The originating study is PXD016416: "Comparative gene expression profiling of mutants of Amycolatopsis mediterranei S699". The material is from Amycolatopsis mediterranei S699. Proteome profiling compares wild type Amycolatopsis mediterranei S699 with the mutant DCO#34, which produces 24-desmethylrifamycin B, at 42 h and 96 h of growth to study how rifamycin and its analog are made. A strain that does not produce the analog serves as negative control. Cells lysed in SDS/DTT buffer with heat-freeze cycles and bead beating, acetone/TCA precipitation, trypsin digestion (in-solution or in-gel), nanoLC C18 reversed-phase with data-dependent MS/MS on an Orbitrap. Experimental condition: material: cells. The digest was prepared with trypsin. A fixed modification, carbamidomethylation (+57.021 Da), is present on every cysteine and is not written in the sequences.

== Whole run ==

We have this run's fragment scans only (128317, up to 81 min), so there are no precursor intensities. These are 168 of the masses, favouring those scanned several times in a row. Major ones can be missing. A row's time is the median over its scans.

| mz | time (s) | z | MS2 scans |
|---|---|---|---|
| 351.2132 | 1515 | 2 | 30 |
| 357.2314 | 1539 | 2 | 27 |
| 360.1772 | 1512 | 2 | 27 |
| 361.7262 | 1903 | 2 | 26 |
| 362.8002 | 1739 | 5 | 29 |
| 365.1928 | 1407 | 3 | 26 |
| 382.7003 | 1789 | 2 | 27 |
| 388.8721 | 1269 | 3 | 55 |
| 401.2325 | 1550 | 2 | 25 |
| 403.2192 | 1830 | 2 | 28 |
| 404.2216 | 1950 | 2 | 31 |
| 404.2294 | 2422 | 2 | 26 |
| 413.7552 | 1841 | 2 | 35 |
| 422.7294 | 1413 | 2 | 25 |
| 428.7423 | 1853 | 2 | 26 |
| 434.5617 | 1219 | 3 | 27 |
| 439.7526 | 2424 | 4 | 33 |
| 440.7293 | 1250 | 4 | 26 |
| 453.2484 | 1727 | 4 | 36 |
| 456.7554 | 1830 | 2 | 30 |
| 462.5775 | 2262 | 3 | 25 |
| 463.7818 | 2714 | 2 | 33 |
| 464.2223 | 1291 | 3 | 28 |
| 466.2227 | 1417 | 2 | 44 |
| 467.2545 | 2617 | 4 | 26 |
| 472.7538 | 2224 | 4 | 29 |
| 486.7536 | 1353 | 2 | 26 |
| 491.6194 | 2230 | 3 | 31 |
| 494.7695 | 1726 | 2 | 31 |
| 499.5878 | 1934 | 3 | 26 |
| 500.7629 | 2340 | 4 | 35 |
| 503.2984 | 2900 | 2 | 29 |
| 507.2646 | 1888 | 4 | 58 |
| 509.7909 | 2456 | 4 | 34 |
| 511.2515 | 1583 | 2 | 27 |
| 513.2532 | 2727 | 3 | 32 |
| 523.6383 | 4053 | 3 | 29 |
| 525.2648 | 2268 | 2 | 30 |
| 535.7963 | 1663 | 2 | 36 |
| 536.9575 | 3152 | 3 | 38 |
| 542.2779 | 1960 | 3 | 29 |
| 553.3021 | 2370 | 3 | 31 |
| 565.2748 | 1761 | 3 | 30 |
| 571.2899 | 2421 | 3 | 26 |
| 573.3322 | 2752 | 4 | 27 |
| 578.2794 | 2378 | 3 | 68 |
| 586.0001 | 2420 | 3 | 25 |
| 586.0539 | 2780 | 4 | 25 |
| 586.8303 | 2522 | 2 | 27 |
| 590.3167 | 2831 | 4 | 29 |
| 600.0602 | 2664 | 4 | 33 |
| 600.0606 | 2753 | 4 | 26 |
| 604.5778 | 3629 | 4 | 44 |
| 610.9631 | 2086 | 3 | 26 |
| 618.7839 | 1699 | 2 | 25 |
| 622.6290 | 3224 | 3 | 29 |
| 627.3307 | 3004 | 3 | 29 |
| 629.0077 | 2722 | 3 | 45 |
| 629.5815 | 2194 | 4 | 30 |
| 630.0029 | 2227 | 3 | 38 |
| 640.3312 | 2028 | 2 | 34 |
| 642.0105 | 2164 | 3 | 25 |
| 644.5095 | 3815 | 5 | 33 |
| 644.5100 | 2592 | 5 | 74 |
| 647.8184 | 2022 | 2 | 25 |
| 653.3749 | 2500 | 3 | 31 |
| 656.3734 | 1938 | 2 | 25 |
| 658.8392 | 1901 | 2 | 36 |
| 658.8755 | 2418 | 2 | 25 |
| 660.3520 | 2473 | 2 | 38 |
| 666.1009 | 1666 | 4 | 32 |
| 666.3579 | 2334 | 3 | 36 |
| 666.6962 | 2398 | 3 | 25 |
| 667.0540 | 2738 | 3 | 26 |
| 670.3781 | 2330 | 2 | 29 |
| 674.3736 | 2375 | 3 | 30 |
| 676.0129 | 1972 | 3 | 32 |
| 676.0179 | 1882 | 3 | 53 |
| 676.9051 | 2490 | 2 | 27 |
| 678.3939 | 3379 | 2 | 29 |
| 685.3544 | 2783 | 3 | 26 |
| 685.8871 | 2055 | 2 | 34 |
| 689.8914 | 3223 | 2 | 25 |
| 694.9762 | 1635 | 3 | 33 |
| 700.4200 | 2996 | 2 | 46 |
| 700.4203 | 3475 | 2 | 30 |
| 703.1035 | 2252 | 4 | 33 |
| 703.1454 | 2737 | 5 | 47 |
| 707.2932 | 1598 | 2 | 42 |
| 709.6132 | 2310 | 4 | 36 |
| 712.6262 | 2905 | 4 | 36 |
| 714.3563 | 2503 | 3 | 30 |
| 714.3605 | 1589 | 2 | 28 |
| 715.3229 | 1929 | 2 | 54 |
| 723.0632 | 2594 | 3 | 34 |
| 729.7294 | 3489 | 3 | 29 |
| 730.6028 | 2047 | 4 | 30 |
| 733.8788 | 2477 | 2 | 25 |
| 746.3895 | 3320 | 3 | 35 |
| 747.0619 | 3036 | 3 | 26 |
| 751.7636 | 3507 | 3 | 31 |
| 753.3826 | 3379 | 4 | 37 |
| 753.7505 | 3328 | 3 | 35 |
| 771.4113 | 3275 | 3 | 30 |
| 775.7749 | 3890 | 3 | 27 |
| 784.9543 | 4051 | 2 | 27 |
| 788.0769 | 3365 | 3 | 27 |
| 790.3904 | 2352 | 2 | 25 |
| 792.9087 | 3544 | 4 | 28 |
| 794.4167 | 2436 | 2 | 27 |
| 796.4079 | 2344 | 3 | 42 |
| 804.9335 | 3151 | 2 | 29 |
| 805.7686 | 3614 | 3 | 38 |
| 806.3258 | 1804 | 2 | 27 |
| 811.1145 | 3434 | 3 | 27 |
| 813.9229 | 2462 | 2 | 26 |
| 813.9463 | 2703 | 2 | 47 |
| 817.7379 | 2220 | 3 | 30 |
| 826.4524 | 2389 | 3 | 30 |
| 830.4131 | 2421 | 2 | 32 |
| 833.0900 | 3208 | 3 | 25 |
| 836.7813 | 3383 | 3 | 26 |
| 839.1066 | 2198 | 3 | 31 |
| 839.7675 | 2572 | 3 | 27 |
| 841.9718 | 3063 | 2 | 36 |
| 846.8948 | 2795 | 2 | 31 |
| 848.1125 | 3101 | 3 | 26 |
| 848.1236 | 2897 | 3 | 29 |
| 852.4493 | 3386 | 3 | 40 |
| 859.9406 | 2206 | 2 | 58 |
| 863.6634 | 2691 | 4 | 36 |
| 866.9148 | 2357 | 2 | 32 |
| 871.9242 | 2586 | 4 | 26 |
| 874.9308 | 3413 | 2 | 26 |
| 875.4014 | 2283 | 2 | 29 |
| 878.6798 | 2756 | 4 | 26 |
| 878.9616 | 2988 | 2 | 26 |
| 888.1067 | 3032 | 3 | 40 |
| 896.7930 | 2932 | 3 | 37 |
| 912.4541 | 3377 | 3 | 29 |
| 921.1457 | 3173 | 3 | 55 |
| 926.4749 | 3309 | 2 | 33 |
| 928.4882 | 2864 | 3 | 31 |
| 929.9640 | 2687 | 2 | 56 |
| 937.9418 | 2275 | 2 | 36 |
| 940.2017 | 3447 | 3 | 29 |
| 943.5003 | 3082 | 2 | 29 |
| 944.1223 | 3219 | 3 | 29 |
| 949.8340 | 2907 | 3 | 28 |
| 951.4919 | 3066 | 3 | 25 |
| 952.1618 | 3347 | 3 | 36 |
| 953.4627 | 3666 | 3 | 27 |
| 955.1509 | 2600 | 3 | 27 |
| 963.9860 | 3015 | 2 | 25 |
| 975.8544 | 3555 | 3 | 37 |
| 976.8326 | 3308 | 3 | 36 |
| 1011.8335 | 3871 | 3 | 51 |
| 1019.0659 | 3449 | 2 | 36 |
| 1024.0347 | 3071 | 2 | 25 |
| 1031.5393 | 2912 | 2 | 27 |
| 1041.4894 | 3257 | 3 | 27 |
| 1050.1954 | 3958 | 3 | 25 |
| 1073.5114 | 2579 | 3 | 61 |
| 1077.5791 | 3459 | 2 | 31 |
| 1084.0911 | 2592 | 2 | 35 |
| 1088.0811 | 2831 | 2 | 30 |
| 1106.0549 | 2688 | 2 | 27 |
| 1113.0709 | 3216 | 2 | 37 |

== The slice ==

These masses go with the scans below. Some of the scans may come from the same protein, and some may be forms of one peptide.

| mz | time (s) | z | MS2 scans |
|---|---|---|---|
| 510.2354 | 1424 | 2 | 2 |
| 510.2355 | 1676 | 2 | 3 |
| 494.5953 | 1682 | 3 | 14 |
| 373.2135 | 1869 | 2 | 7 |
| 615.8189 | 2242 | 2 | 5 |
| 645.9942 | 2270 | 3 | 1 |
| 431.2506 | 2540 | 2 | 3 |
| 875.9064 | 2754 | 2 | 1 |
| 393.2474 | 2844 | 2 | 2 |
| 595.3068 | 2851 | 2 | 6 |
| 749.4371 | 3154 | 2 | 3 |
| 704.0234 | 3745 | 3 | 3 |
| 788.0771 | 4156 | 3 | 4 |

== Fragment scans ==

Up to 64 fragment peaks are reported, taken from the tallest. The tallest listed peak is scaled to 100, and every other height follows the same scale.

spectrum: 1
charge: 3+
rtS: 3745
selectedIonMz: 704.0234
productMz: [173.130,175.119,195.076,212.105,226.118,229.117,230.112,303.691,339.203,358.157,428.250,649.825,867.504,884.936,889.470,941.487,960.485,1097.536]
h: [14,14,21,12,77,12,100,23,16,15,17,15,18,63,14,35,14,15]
Fragment matches:
- 175.12: y1
- 960.49: y8
- 1097.54: y9
- 230.11: b2
- 212.11: b2-H2O
- 358.16: internal IDE
Proposed peptides:
* TQIDELLAEHAQGWTLER	fairly confident, 90%

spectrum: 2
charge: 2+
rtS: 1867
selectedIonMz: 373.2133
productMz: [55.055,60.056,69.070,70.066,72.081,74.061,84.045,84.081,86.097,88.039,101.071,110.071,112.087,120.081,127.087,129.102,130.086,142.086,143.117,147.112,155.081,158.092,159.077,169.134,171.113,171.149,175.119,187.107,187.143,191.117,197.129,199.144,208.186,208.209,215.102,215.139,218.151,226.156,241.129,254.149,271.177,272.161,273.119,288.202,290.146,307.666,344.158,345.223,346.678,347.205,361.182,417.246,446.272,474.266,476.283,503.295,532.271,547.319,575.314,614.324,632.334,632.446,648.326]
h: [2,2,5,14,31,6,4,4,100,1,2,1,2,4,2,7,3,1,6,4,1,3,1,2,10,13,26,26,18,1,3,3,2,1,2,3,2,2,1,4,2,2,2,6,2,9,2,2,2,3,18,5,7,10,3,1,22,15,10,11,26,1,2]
Fragment matches:
- 175.12: y1
- 290.15: y2
- 361.18: y3
- 474.27: y4
- 575.31: y5
- 632.33: y6
- 171.11: b2
- 272.16: b3
- 158.09: y1-NH3
- 273.12: y2-NH3
- 344.16: y3-NH3
- 614.32: y6-H2O
- 307.67: y6-H2O^2
- 254.15: b3-H2O
- 143.12: a2
- 159.08: internal GT
- 187.14: internal TI-CO
- 197.13: internal TI-H2O
- 215.14: internal TI
- 74.06: Imm-T
- 86.10: Imm-L/I
- 88.04: Imm-D
- 112.09: Imm-R-NH3
Proposed peptides:
* IGTIADR	confident, 99%

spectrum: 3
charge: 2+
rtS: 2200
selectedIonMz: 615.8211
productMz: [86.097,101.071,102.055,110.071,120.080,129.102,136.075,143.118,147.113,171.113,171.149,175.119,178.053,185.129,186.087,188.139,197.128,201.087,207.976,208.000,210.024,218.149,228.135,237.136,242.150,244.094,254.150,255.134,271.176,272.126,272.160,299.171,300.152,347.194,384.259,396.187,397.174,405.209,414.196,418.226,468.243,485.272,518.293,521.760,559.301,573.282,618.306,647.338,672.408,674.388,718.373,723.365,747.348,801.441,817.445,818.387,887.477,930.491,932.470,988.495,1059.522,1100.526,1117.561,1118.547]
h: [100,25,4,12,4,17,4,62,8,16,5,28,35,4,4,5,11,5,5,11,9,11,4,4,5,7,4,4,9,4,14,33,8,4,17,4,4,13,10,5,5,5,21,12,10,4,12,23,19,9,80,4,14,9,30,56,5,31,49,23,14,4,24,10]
Fragment matches:
- 175.12: y1
- 405.21: y3
- 518.29: y4
- 647.34: y5
- 718.37: y6
- 817.45: y7
- 932.47: y8
- 171.11: b2
- 299.17: b3
- 414.20: b4
- 521.76: y9-H2O^2
- 1100.53: y10-NH3
- 396.19: b4-H2O
- 397.17: b4-NH3
- 143.12: a2
- 271.18: a3
- 186.09: internal GQ
- 201.09: internal AE
- 244.09: internal QD
- 86.10: Imm-L/I
- 101.07: Imm-Q
- 102.06: Imm-E
Proposed peptides:
* LGQDVAELTER	confident, 99%

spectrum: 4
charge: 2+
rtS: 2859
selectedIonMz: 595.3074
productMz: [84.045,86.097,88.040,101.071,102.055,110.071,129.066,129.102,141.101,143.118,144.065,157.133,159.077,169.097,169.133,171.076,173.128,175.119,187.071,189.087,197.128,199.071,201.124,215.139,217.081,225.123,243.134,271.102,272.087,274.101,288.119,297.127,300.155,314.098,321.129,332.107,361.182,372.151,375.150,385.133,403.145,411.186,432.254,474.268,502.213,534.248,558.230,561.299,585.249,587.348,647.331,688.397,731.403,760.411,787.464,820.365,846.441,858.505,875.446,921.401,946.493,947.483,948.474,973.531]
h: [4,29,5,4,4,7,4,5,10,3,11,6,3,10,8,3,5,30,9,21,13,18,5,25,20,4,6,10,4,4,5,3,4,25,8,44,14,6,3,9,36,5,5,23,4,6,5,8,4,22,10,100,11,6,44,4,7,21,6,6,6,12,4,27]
Fragment matches:
- 175.12: y1
- 361.18: y3
- 474.27: y4
- 587.35: y5
- 688.40: y6
- 787.46: y7
- 858.51: y8
- 973.53: y9
- 217.08: b2
- 332.11: b3
- 403.15: b4
- 502.21: b5
- 199.07: b2-H2O
- 314.10: b3-H2O
- 385.13: b4-H2O
- 585.25: b6-H2O
- 88.04: a1
- 189.09: a2
- 375.15: a4
- 159.08: internal DA-CO
- 173.13: internal VT-CO
- 187.07: internal DA
- 197.13: internal TL-H2O
- 201.12: internal VT
- 215.14: internal TL
- 288.12: internal TDA
- 300.16: internal LAD
- 86.10: Imm-L/I
Proposed peptides:
* DTDAVTLLADR	confident, 99%
Further peaks fit a co-eluting peptide: ELTDGLESLGR (2+), giving b2 243.13, y4 432.25, y5 561.30, y7 731.40, y9 947.48

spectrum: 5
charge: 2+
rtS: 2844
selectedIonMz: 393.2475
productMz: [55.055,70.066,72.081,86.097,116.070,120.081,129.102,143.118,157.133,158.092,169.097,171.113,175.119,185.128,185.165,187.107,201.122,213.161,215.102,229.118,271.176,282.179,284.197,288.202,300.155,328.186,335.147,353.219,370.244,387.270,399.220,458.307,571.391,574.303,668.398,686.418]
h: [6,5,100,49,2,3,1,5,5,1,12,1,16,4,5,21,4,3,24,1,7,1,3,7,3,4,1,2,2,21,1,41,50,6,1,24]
Fragment matches:
- 175.12: y1
- 288.20: y2
- 387.27: y3
- 458.31: y4
- 571.39: y5
- 686.42: y6
- 215.10: b2
- 328.19: b3
- 399.22: b4
- 158.09: y1-NH3
- 271.18: y2-NH3
- 370.24: y3-NH3
- 187.11: a2
- 143.12: internal AV-CO
- 157.13: internal LA-CO
- 171.11: internal AV
- 185.13: internal LA
- 185.17: internal VL-CO
- 201.12: internal DL-CO
- 213.16: internal VL
- 229.12: internal DL
- 284.20: internal LAV
- 300.16: internal DLA
- 72.08: Imm-V
- 86.10: Imm-L/I
Proposed peptides:
* VDLAVLR	confident, 99%

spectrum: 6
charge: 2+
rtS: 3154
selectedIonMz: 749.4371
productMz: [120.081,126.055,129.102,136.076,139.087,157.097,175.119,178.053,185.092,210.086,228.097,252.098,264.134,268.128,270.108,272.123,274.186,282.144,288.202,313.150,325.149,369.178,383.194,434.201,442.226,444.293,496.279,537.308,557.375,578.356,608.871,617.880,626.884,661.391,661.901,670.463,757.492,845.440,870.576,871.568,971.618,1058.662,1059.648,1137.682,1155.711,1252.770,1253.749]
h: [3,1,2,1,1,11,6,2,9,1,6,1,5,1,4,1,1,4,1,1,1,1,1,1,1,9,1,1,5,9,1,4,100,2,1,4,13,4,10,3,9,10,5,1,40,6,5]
Fragment matches:
- 175.12: y1
- 274.19: y2
- 444.29: y4
- 557.38: y5
- 670.46: y6
- 757.49: y7
- 870.58: y8
- 971.62: y9
- 1058.66: y10
- 1155.71: y11
- 578.36: y11^2
- 1252.77: y12
- 626.88: y12^2
- 617.88: y12-H2O^2
- 661.39: y13-H2O^2
- 228.10: b3-H2O
- 325.15: b4-H2O
- 157.10: internal SP-CO
- 185.09: internal SP
- 264.13: internal SPP-H2O
- 272.12: internal SSP
- 282.14: internal SPP
- 369.18: internal SSPP
- 383.19: internal PPST
- 496.28: internal PPSTL
Proposed peptides:
* ASSPPSTLSLLGLVR	confident, 99%

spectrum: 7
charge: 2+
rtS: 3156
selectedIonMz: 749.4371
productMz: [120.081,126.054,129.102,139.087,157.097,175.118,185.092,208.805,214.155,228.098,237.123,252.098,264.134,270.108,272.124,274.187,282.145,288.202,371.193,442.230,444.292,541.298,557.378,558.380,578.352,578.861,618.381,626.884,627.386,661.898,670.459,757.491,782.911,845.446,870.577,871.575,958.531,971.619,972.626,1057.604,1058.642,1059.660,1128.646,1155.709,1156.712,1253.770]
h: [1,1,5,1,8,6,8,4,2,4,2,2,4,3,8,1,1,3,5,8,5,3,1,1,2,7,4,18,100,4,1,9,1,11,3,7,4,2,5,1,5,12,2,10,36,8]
The same precursor as scan 6 and at about the same time. The peaks in common include scan 6's y6, y7, y8, y9, y10, y11, y11^2 and y12^2.
Fragment matches:
- 175.12: y1
- 274.19: y2
- 444.29: y4
- 557.38: y5
- 670.46: y6
- 757.49: y7
- 870.58: y8
- 971.62: y9
- 1058.64: y10
- 1155.71: y11
- 578.35: y11^2
- 626.88: y12^2
- 228.10: b3-H2O
- 264.13: internal SPP-H2O
- 272.12: internal SSP
- 282.15: internal SPP
Proposed peptides:
* ASSPPSTLSLLGLVR	confident, 99%

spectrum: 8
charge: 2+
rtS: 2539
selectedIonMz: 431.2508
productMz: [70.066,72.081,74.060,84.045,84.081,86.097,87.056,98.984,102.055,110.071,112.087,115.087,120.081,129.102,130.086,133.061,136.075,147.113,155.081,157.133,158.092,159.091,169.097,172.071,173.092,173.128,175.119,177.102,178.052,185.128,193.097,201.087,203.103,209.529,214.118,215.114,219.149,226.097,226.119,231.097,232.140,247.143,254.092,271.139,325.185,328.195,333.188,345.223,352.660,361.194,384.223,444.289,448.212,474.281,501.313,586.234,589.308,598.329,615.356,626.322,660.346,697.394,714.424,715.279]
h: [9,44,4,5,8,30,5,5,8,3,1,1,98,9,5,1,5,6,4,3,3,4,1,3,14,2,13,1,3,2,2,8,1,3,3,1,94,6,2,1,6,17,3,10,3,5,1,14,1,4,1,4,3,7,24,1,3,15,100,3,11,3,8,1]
Fragment matches:
- 175.12: y1
- 232.14: y2
- 345.22: y3
- 444.29: y4
- 501.31: y5
- 615.36: y6
- 714.42: y7
- 247.14: b2
- 158.09: y1-NH3
- 215.11: y2-NH3
- 328.20: y3-NH3
- 598.33: y6-NH3
- 697.39: y7-NH3
- 219.15: a2
- 333.19: a3
- 172.07: internal NG
- 214.12: internal VN
- 271.14: internal VNG
- 384.22: internal NGVL
- 72.08: Imm-V
- 86.10: Imm-L/I
- 87.06: Imm-N
- 112.09: Imm-R-NH3
- 120.08: Imm-F
Proposed peptides:
* FVNGVLGR	confident, 99%

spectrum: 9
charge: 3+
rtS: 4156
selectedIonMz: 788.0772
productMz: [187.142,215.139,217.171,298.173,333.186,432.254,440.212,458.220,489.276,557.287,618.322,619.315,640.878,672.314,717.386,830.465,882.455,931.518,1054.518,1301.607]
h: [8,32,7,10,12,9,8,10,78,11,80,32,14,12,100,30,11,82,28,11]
Fragment matches:
- 333.19: y3
- 432.25: y4
- 489.28: y5
- 618.32: y6
- 717.39: y7
- 830.47: y8
- 931.52: y9
- 458.22: b5
- 557.29: b6
- 672.31: b7
- 882.46: b9
- 1054.52: b11
- 440.21: b5-H2O
- 187.14: internal TI-CO
- 215.14: internal TI
Proposed peptides:
* VGATEVDPIGDYTITLVEGVTGR	confident, 99%

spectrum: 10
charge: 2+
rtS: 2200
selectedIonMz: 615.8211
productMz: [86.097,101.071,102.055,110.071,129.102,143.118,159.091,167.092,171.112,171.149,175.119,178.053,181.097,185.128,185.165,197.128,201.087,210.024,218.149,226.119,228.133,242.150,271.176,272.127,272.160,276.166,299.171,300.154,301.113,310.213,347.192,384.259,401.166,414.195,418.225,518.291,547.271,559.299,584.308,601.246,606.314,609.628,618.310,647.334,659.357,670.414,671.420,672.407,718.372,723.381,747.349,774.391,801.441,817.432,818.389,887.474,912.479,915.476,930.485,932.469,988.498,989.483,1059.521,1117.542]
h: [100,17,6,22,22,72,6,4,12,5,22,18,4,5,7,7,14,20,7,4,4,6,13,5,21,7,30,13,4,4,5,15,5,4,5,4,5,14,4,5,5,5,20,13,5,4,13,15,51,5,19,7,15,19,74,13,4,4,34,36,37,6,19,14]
The same precursor as scan 3 and at about the same time. Recurring here: scan 3's b3, b4, y1, y4, y5, y6, y7 and y8.
Fragment matches:
- 175.12: y1
- 518.29: y4
- 647.33: y5
- 718.37: y6
- 817.43: y7
- 932.47: y8
- 1117.54: y10
- 171.11: b2
- 299.17: b3
- 414.20: b4
- 584.31: b6
- 143.12: a2
- 271.18: a3
- 201.09: internal AE
- 300.15: internal VAE
- 301.11: internal GQD
- 86.10: Imm-L/I
- 101.07: Imm-Q
- 102.06: Imm-E
Proposed peptides:
* LGQDVAELTER	confident, 99%

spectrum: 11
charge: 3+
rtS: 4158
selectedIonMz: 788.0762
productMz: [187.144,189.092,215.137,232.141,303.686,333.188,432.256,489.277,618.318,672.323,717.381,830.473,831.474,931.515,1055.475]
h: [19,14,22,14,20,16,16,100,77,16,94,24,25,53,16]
Same precursor as scan 9 and at about the same time. Recurring here: scan 9's b7, y3, y4, y5, y6, y7, y8 and y9.
Fragment matches:
- 232.14: y2
- 333.19: y3
- 432.26: y4
- 489.28: y5
- 618.32: y6
- 717.38: y7
- 830.47: y8
- 931.52: y9
- 672.32: b7
- 187.14: internal TI-CO
- 215.14: internal TI
- 831.47: y8 iso1
Proposed peptides:
* VGATEVDPIGDYTITLVEGVTGR	fairly confident, 90%

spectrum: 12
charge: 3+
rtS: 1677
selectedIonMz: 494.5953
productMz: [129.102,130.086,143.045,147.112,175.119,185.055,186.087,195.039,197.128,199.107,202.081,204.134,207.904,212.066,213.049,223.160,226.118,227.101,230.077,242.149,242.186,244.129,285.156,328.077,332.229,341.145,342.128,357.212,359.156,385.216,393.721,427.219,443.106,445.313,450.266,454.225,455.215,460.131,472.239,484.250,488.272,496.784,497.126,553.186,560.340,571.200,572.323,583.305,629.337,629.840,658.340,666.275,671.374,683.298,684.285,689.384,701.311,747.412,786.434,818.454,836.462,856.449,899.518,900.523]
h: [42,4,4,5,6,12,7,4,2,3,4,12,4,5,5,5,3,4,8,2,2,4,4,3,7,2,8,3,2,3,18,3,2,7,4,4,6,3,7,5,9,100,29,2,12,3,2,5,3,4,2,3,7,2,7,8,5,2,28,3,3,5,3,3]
Fragment matches: none made
Proposed peptides: no peptide assigned

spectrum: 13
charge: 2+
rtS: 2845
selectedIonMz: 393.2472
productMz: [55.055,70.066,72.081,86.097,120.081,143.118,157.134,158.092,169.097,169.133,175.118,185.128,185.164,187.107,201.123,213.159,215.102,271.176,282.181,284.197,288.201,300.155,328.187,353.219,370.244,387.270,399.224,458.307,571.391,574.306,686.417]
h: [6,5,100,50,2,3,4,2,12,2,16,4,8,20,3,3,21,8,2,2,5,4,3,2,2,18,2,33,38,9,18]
The same precursor as scan 5 and at about the same time. Recurring here: that scan's b3, b4, y1, y2, y3, y4, y5 and y6.
Fragment matches:
- 175.12: y1
- 288.20: y2
- 387.27: y3
- 458.31: y4
- 571.39: y5
- 686.42: y6
- 215.10: b2
- 328.19: b3
- 399.22: b4
- 158.09: y1-NH3
- 271.18: y2-NH3
- 370.24: y3-NH3
- 187.11: a2
- 157.13: internal LA-CO
- 185.13: internal LA
- 185.16: internal VL-CO
- 213.16: internal VL
- 284.20: internal LAV
- 300.16: internal DLA
- 72.08: Imm-V
- 86.10: Imm-L/I
Proposed peptides:
* VDLAVLR	confident, 99%

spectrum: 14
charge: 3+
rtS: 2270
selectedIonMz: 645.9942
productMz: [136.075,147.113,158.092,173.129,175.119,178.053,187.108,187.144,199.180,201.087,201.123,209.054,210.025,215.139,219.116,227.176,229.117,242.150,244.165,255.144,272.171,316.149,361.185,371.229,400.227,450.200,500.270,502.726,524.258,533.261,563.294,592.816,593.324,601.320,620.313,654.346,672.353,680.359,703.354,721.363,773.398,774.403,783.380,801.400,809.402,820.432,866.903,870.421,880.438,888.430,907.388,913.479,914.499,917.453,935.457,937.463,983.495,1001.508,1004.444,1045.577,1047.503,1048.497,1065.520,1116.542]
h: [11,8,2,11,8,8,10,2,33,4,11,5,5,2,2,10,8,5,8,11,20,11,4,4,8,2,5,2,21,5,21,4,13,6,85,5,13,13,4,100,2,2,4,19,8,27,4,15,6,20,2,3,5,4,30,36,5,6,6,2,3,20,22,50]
Fragment matches:
- 175.12: y1
- 272.17: y2
- 400.23: y3
- 563.29: y4
- 620.31: y5
- 721.36: y6
- 361.19: y6^2
- 820.43: y7
- 935.46: y8
- 783.38: y14^2
- 371.23: b3
- 500.27: b4
- 601.32: b5
- 672.35: b6
- 801.40: b7
- 888.43: b8
- 1001.51: b9
- 1116.54: b10
- 158.09: y1-NH3
- 255.14: y2-NH3
- 703.35: y6-H2O
- 917.45: y8-H2O
- 654.35: b6-H2O
- 870.42: b8-H2O
- 983.50: b9-H2O
- 773.40: a7
- 173.13: internal SL-CO
- 201.09: internal AE
- 201.12: internal SL
- 229.12: internal LD
- 316.15: internal SLD
- 450.20: internal TGYQ
- 136.08: Imm-Y
Proposed peptides:
* KIEETAESLDVTGYQPR	confident, 99%
Further peaks fit a co-eluting peptide: IIQGAESGEFLK (2+), giving y1 147.11, b2 227.18, y6 680.36, y7 809.40, y8 880.44, y9 937.46, y10 1065.52

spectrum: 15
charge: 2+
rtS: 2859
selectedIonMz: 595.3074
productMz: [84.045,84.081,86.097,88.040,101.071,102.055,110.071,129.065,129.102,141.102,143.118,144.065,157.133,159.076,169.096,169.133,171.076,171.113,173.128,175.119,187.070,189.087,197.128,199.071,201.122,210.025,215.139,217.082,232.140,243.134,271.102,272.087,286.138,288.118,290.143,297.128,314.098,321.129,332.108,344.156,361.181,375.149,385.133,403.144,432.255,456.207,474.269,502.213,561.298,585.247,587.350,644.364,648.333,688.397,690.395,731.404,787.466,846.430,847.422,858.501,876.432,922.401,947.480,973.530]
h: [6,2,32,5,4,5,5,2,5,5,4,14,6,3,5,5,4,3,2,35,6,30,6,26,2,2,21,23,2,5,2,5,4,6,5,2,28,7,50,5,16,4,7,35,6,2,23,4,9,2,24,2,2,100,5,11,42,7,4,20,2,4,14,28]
The same precursor as scan 4 and at about the same time. Recurring here: that scan's y1, y3, y4, y5, y6, y7, y8 and y9.
Fragment matches:
- 175.12: y1
- 290.14: y2
- 361.18: y3
- 474.27: y4
- 587.35: y5
- 688.40: y6
- 787.47: y7
- 858.50: y8
- 973.53: y9
- 217.08: b2
- 332.11: b3
- 403.14: b4
- 502.21: b5
- 344.16: y3-NH3
- 199.07: b2-H2O
- 314.10: b3-H2O
- 385.13: b4-H2O
- 585.25: b6-H2O
- 88.04: a1
- 189.09: a2
- 375.15: a4
- 143.12: internal AV-CO
- 159.08: internal DA-CO
- 171.11: internal AV
- 173.13: internal VT-CO
- 187.07: internal DA
- 197.13: internal TL-H2O
- 201.12: internal VT
- 215.14: internal TL
- 286.14: internal DAV
- 288.12: internal TDA
- 86.10: Imm-L/I
Proposed peptides:
* DTDAVTLLADR	confident, 99%
Further peaks fit a co-eluting peptide: ELTDGLESLGR (2+), giving y2 232.14, b2 243.13, y4 432.26, y5 561.30, y7 731.40, y8 846.43, y9 947.48

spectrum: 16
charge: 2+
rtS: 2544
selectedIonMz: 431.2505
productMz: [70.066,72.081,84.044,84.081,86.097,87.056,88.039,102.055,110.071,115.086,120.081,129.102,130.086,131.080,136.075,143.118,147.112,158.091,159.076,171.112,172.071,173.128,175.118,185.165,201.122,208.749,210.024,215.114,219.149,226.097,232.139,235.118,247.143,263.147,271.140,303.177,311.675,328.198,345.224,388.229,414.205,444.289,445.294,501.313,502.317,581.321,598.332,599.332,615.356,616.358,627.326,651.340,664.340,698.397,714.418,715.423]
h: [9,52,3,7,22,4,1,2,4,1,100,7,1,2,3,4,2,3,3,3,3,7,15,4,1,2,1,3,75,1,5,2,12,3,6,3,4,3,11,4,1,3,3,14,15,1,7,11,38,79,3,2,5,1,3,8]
The same precursor as scan 8 and at about the same time. Recurring here: scan 8's b2, y1, y2, y3, y4, y5, y6 and y7.
Fragment matches:
- 175.12: y1
- 232.14: y2
- 345.22: y3
- 444.29: y4
- 501.31: y5
- 615.36: y6
- 714.42: y7
- 247.14: b2
- 158.09: y1-NH3
- 215.11: y2-NH3
- 328.20: y3-NH3
- 598.33: y6-NH3
- 219.15: a2
- 143.12: internal LG-CO
- 171.11: internal LG
- 172.07: internal NG
- 271.14: internal VNG
- 72.08: Imm-V
- 86.10: Imm-L/I
- 87.06: Imm-N
- 120.08: Imm-F
Proposed peptides:
* FVNGVLGR	confident, 99%

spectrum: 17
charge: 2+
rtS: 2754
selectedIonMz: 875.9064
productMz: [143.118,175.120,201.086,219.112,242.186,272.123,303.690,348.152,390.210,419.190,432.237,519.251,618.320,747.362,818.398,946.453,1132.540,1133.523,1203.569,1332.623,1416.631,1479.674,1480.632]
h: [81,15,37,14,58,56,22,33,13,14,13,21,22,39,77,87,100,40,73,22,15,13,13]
Fragment matches:
- 175.12: y1
- 390.21: y3
- 519.25: y4
- 618.32: y5
- 747.36: y6
- 818.40: y7
- 946.45: y8
- 1132.54: y9
- 1203.57: y10
- 1332.62: y11
- 1479.67: y12
- 201.09: b2
- 272.12: b3
- 419.19: b4
- 219.11: internal AF
- 348.15: internal EAF
Proposed peptides:
* AEAFEAWQAEVEQSR	confident, 99%

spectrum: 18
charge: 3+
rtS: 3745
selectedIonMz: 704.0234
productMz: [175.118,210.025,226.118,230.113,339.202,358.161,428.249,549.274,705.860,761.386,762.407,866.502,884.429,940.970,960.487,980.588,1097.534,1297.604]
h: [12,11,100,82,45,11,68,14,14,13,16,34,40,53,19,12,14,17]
Same precursor as scan 1 and at about the same time. Shared peaks include that scan's b2, y1, y8 and y9.
Fragment matches:
- 175.12: y1
- 761.39: y6
- 960.49: y8
- 1097.53: y9
- 549.27: y9^2
- 1297.60: y11
- 705.86: y12^2
- 762.41: y13^2
- 884.43: y15^2
- 940.97: y16^2
- 230.11: b2
- 358.16: internal IDE
Proposed peptides:
* TQIDELLAEHAQGWTLER	confident, 99%

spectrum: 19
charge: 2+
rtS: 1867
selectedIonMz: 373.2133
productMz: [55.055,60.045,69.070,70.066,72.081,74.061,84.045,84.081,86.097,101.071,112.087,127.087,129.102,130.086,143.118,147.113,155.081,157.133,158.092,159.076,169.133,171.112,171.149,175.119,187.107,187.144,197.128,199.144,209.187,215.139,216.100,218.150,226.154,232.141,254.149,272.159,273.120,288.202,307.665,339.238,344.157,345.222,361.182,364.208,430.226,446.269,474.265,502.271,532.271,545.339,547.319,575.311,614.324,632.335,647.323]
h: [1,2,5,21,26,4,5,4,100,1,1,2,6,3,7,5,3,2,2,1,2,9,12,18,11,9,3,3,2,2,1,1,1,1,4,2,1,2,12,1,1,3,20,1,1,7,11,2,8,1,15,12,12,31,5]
The same precursor as scan 2 and at about the same time. The peaks in common include that scan's b2, b3, y1, y3, y4, y5 and y6.
Fragment matches:
- 175.12: y1
- 361.18: y3
- 474.27: y4
- 575.31: y5
- 632.34: y6
- 171.11: b2
- 272.16: b3
- 158.09: y1-NH3
- 273.12: y2-NH3
- 344.16: y3-NH3
- 614.32: y6-H2O
- 307.67: y6-H2O^2
- 254.15: b3-H2O
- 143.12: a2
- 364.21: prec-H2O^2
- 159.08: internal GT
- 187.14: internal TI-CO
- 197.13: internal TI-H2O
- 215.14: internal TI
- 74.06: Imm-T
- 86.10: Imm-L/I
- 112.09: Imm-R-NH3
Proposed peptides:
* IGTIADR	confident, 98%

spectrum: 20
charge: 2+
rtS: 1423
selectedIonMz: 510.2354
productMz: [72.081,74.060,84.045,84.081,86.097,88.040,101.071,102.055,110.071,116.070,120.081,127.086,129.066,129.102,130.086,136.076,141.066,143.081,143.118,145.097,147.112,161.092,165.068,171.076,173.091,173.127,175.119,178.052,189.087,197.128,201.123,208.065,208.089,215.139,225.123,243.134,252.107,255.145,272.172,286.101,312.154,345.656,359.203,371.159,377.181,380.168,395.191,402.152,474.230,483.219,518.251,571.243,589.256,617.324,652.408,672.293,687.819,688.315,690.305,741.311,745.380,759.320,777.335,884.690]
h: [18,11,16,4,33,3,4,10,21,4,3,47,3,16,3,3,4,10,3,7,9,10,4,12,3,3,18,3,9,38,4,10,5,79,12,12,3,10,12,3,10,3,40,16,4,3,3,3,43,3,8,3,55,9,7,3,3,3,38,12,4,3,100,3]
Fragment matches:
- 175.12: y1
- 272.17: y2
- 359.20: y3
- 474.23: y4
- 589.26: y5
- 690.31: y6
- 345.66: y6^2
- 777.34: y7
- 243.13: b2
- 255.15: y2-NH3
- 571.24: y5-H2O
- 672.29: y6-H2O
- 759.32: y7-H2O
- 380.17: y7-H2O^2
- 225.12: b2-H2O
- 312.15: b3-H2O
- 102.06: a1
- 215.14: a2
- 161.09: internal ST-CO
- 171.08: internal ST-H2O
- 173.13: internal LS-CO
- 189.09: internal ST
- 201.12: internal LS
- 74.06: Imm-T
- 84.05: Imm-E-H2O
- 86.10: Imm-L/I
- 88.04: Imm-D
Proposed peptides:
* ELSTDDSPR	confident, 99%

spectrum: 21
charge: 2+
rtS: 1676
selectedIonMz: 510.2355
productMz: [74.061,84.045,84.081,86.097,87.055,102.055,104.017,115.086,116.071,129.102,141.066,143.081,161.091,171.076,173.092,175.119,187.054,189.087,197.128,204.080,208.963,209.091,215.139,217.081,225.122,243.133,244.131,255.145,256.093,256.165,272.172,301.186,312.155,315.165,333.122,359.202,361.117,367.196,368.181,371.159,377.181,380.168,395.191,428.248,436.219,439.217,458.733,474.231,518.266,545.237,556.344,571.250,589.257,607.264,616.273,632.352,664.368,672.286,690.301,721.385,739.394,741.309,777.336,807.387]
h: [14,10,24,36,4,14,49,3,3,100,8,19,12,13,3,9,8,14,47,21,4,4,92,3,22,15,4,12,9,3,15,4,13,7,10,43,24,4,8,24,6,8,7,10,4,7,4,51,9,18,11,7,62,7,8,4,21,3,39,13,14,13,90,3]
The same precursor as scan 20, but 4 min later. Shared peaks include scan 20's b2, y1, y2, y3, y4, y5, y6 and y7.
Fragment matches:
- 175.12: y1
- 272.17: y2
- 359.20: y3
- 474.23: y4
- 589.26: y5
- 690.30: y6
- 777.34: y7
- 243.13: b2
- 255.15: y2-NH3
- 571.25: y5-H2O
- 672.29: y6-H2O
- 380.17: y7-H2O^2
- 225.12: b2-H2O
- 312.16: b3-H2O
- 102.06: a1
- 215.14: a2
- 161.09: internal ST-CO
- 171.08: internal ST-H2O
- 189.09: internal ST
- 217.08: internal TD
- 74.06: Imm-T
- 84.05: Imm-E-H2O
- 86.10: Imm-L/I
Proposed peptides:
* ELSTDDSPR	confident, 99%

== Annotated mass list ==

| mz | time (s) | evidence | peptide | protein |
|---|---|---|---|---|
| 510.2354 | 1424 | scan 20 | ELSTDDSPR | nusB |
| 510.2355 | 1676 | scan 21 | ELSTDDSPR | nusB |
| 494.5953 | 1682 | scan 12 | no label | - |
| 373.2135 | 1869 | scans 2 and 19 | IGTIADR | nusB |
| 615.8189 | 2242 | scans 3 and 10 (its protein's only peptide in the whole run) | LGQDVAELTER | Uncharacterized protein (A0A9R0UCX5) (rests on one peptide) |
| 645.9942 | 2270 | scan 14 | KIEETAESLDVTGYQPR | Mini-circle protein (A0A9R0U9H2) |
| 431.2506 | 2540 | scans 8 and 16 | FVNGVLGR | nusB |
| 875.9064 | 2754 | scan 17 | AEAFEAWQAEVEQSR | Mini-circle protein (A0A9R0U9H2) |
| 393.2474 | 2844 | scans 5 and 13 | VDLAVLR | nusB |
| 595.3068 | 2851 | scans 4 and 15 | DTDAVTLLADR | nusB |
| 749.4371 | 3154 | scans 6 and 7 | ASSPPSTLSLLGLVR | Mini-circle protein (A0A9R0U9H2) |
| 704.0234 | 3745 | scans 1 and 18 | TQIDELLAEHAQGWTLER | nusB |
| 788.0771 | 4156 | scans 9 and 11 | VGATEVDPIGDYTITLVEGVTGR | nusB |

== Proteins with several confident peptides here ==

- Scans 1, 2, 4, 5, 8, 9, 11, 13, 15, 16, 18, 19, 20 and 21: 7 peptides of Transcription antitermination protein NusB (nusB, A0A9R0U841). These scans cover residues 34-67, 69-86, 90-96 and 123-146 of its 151 residues.
- Scans 6, 7, 14 and 17: 3 peptides of Mini-circle protein (RAM_21125, A0A9R0U9H2). These scans cover residues 44-58 and 99-130 of its 168 residues.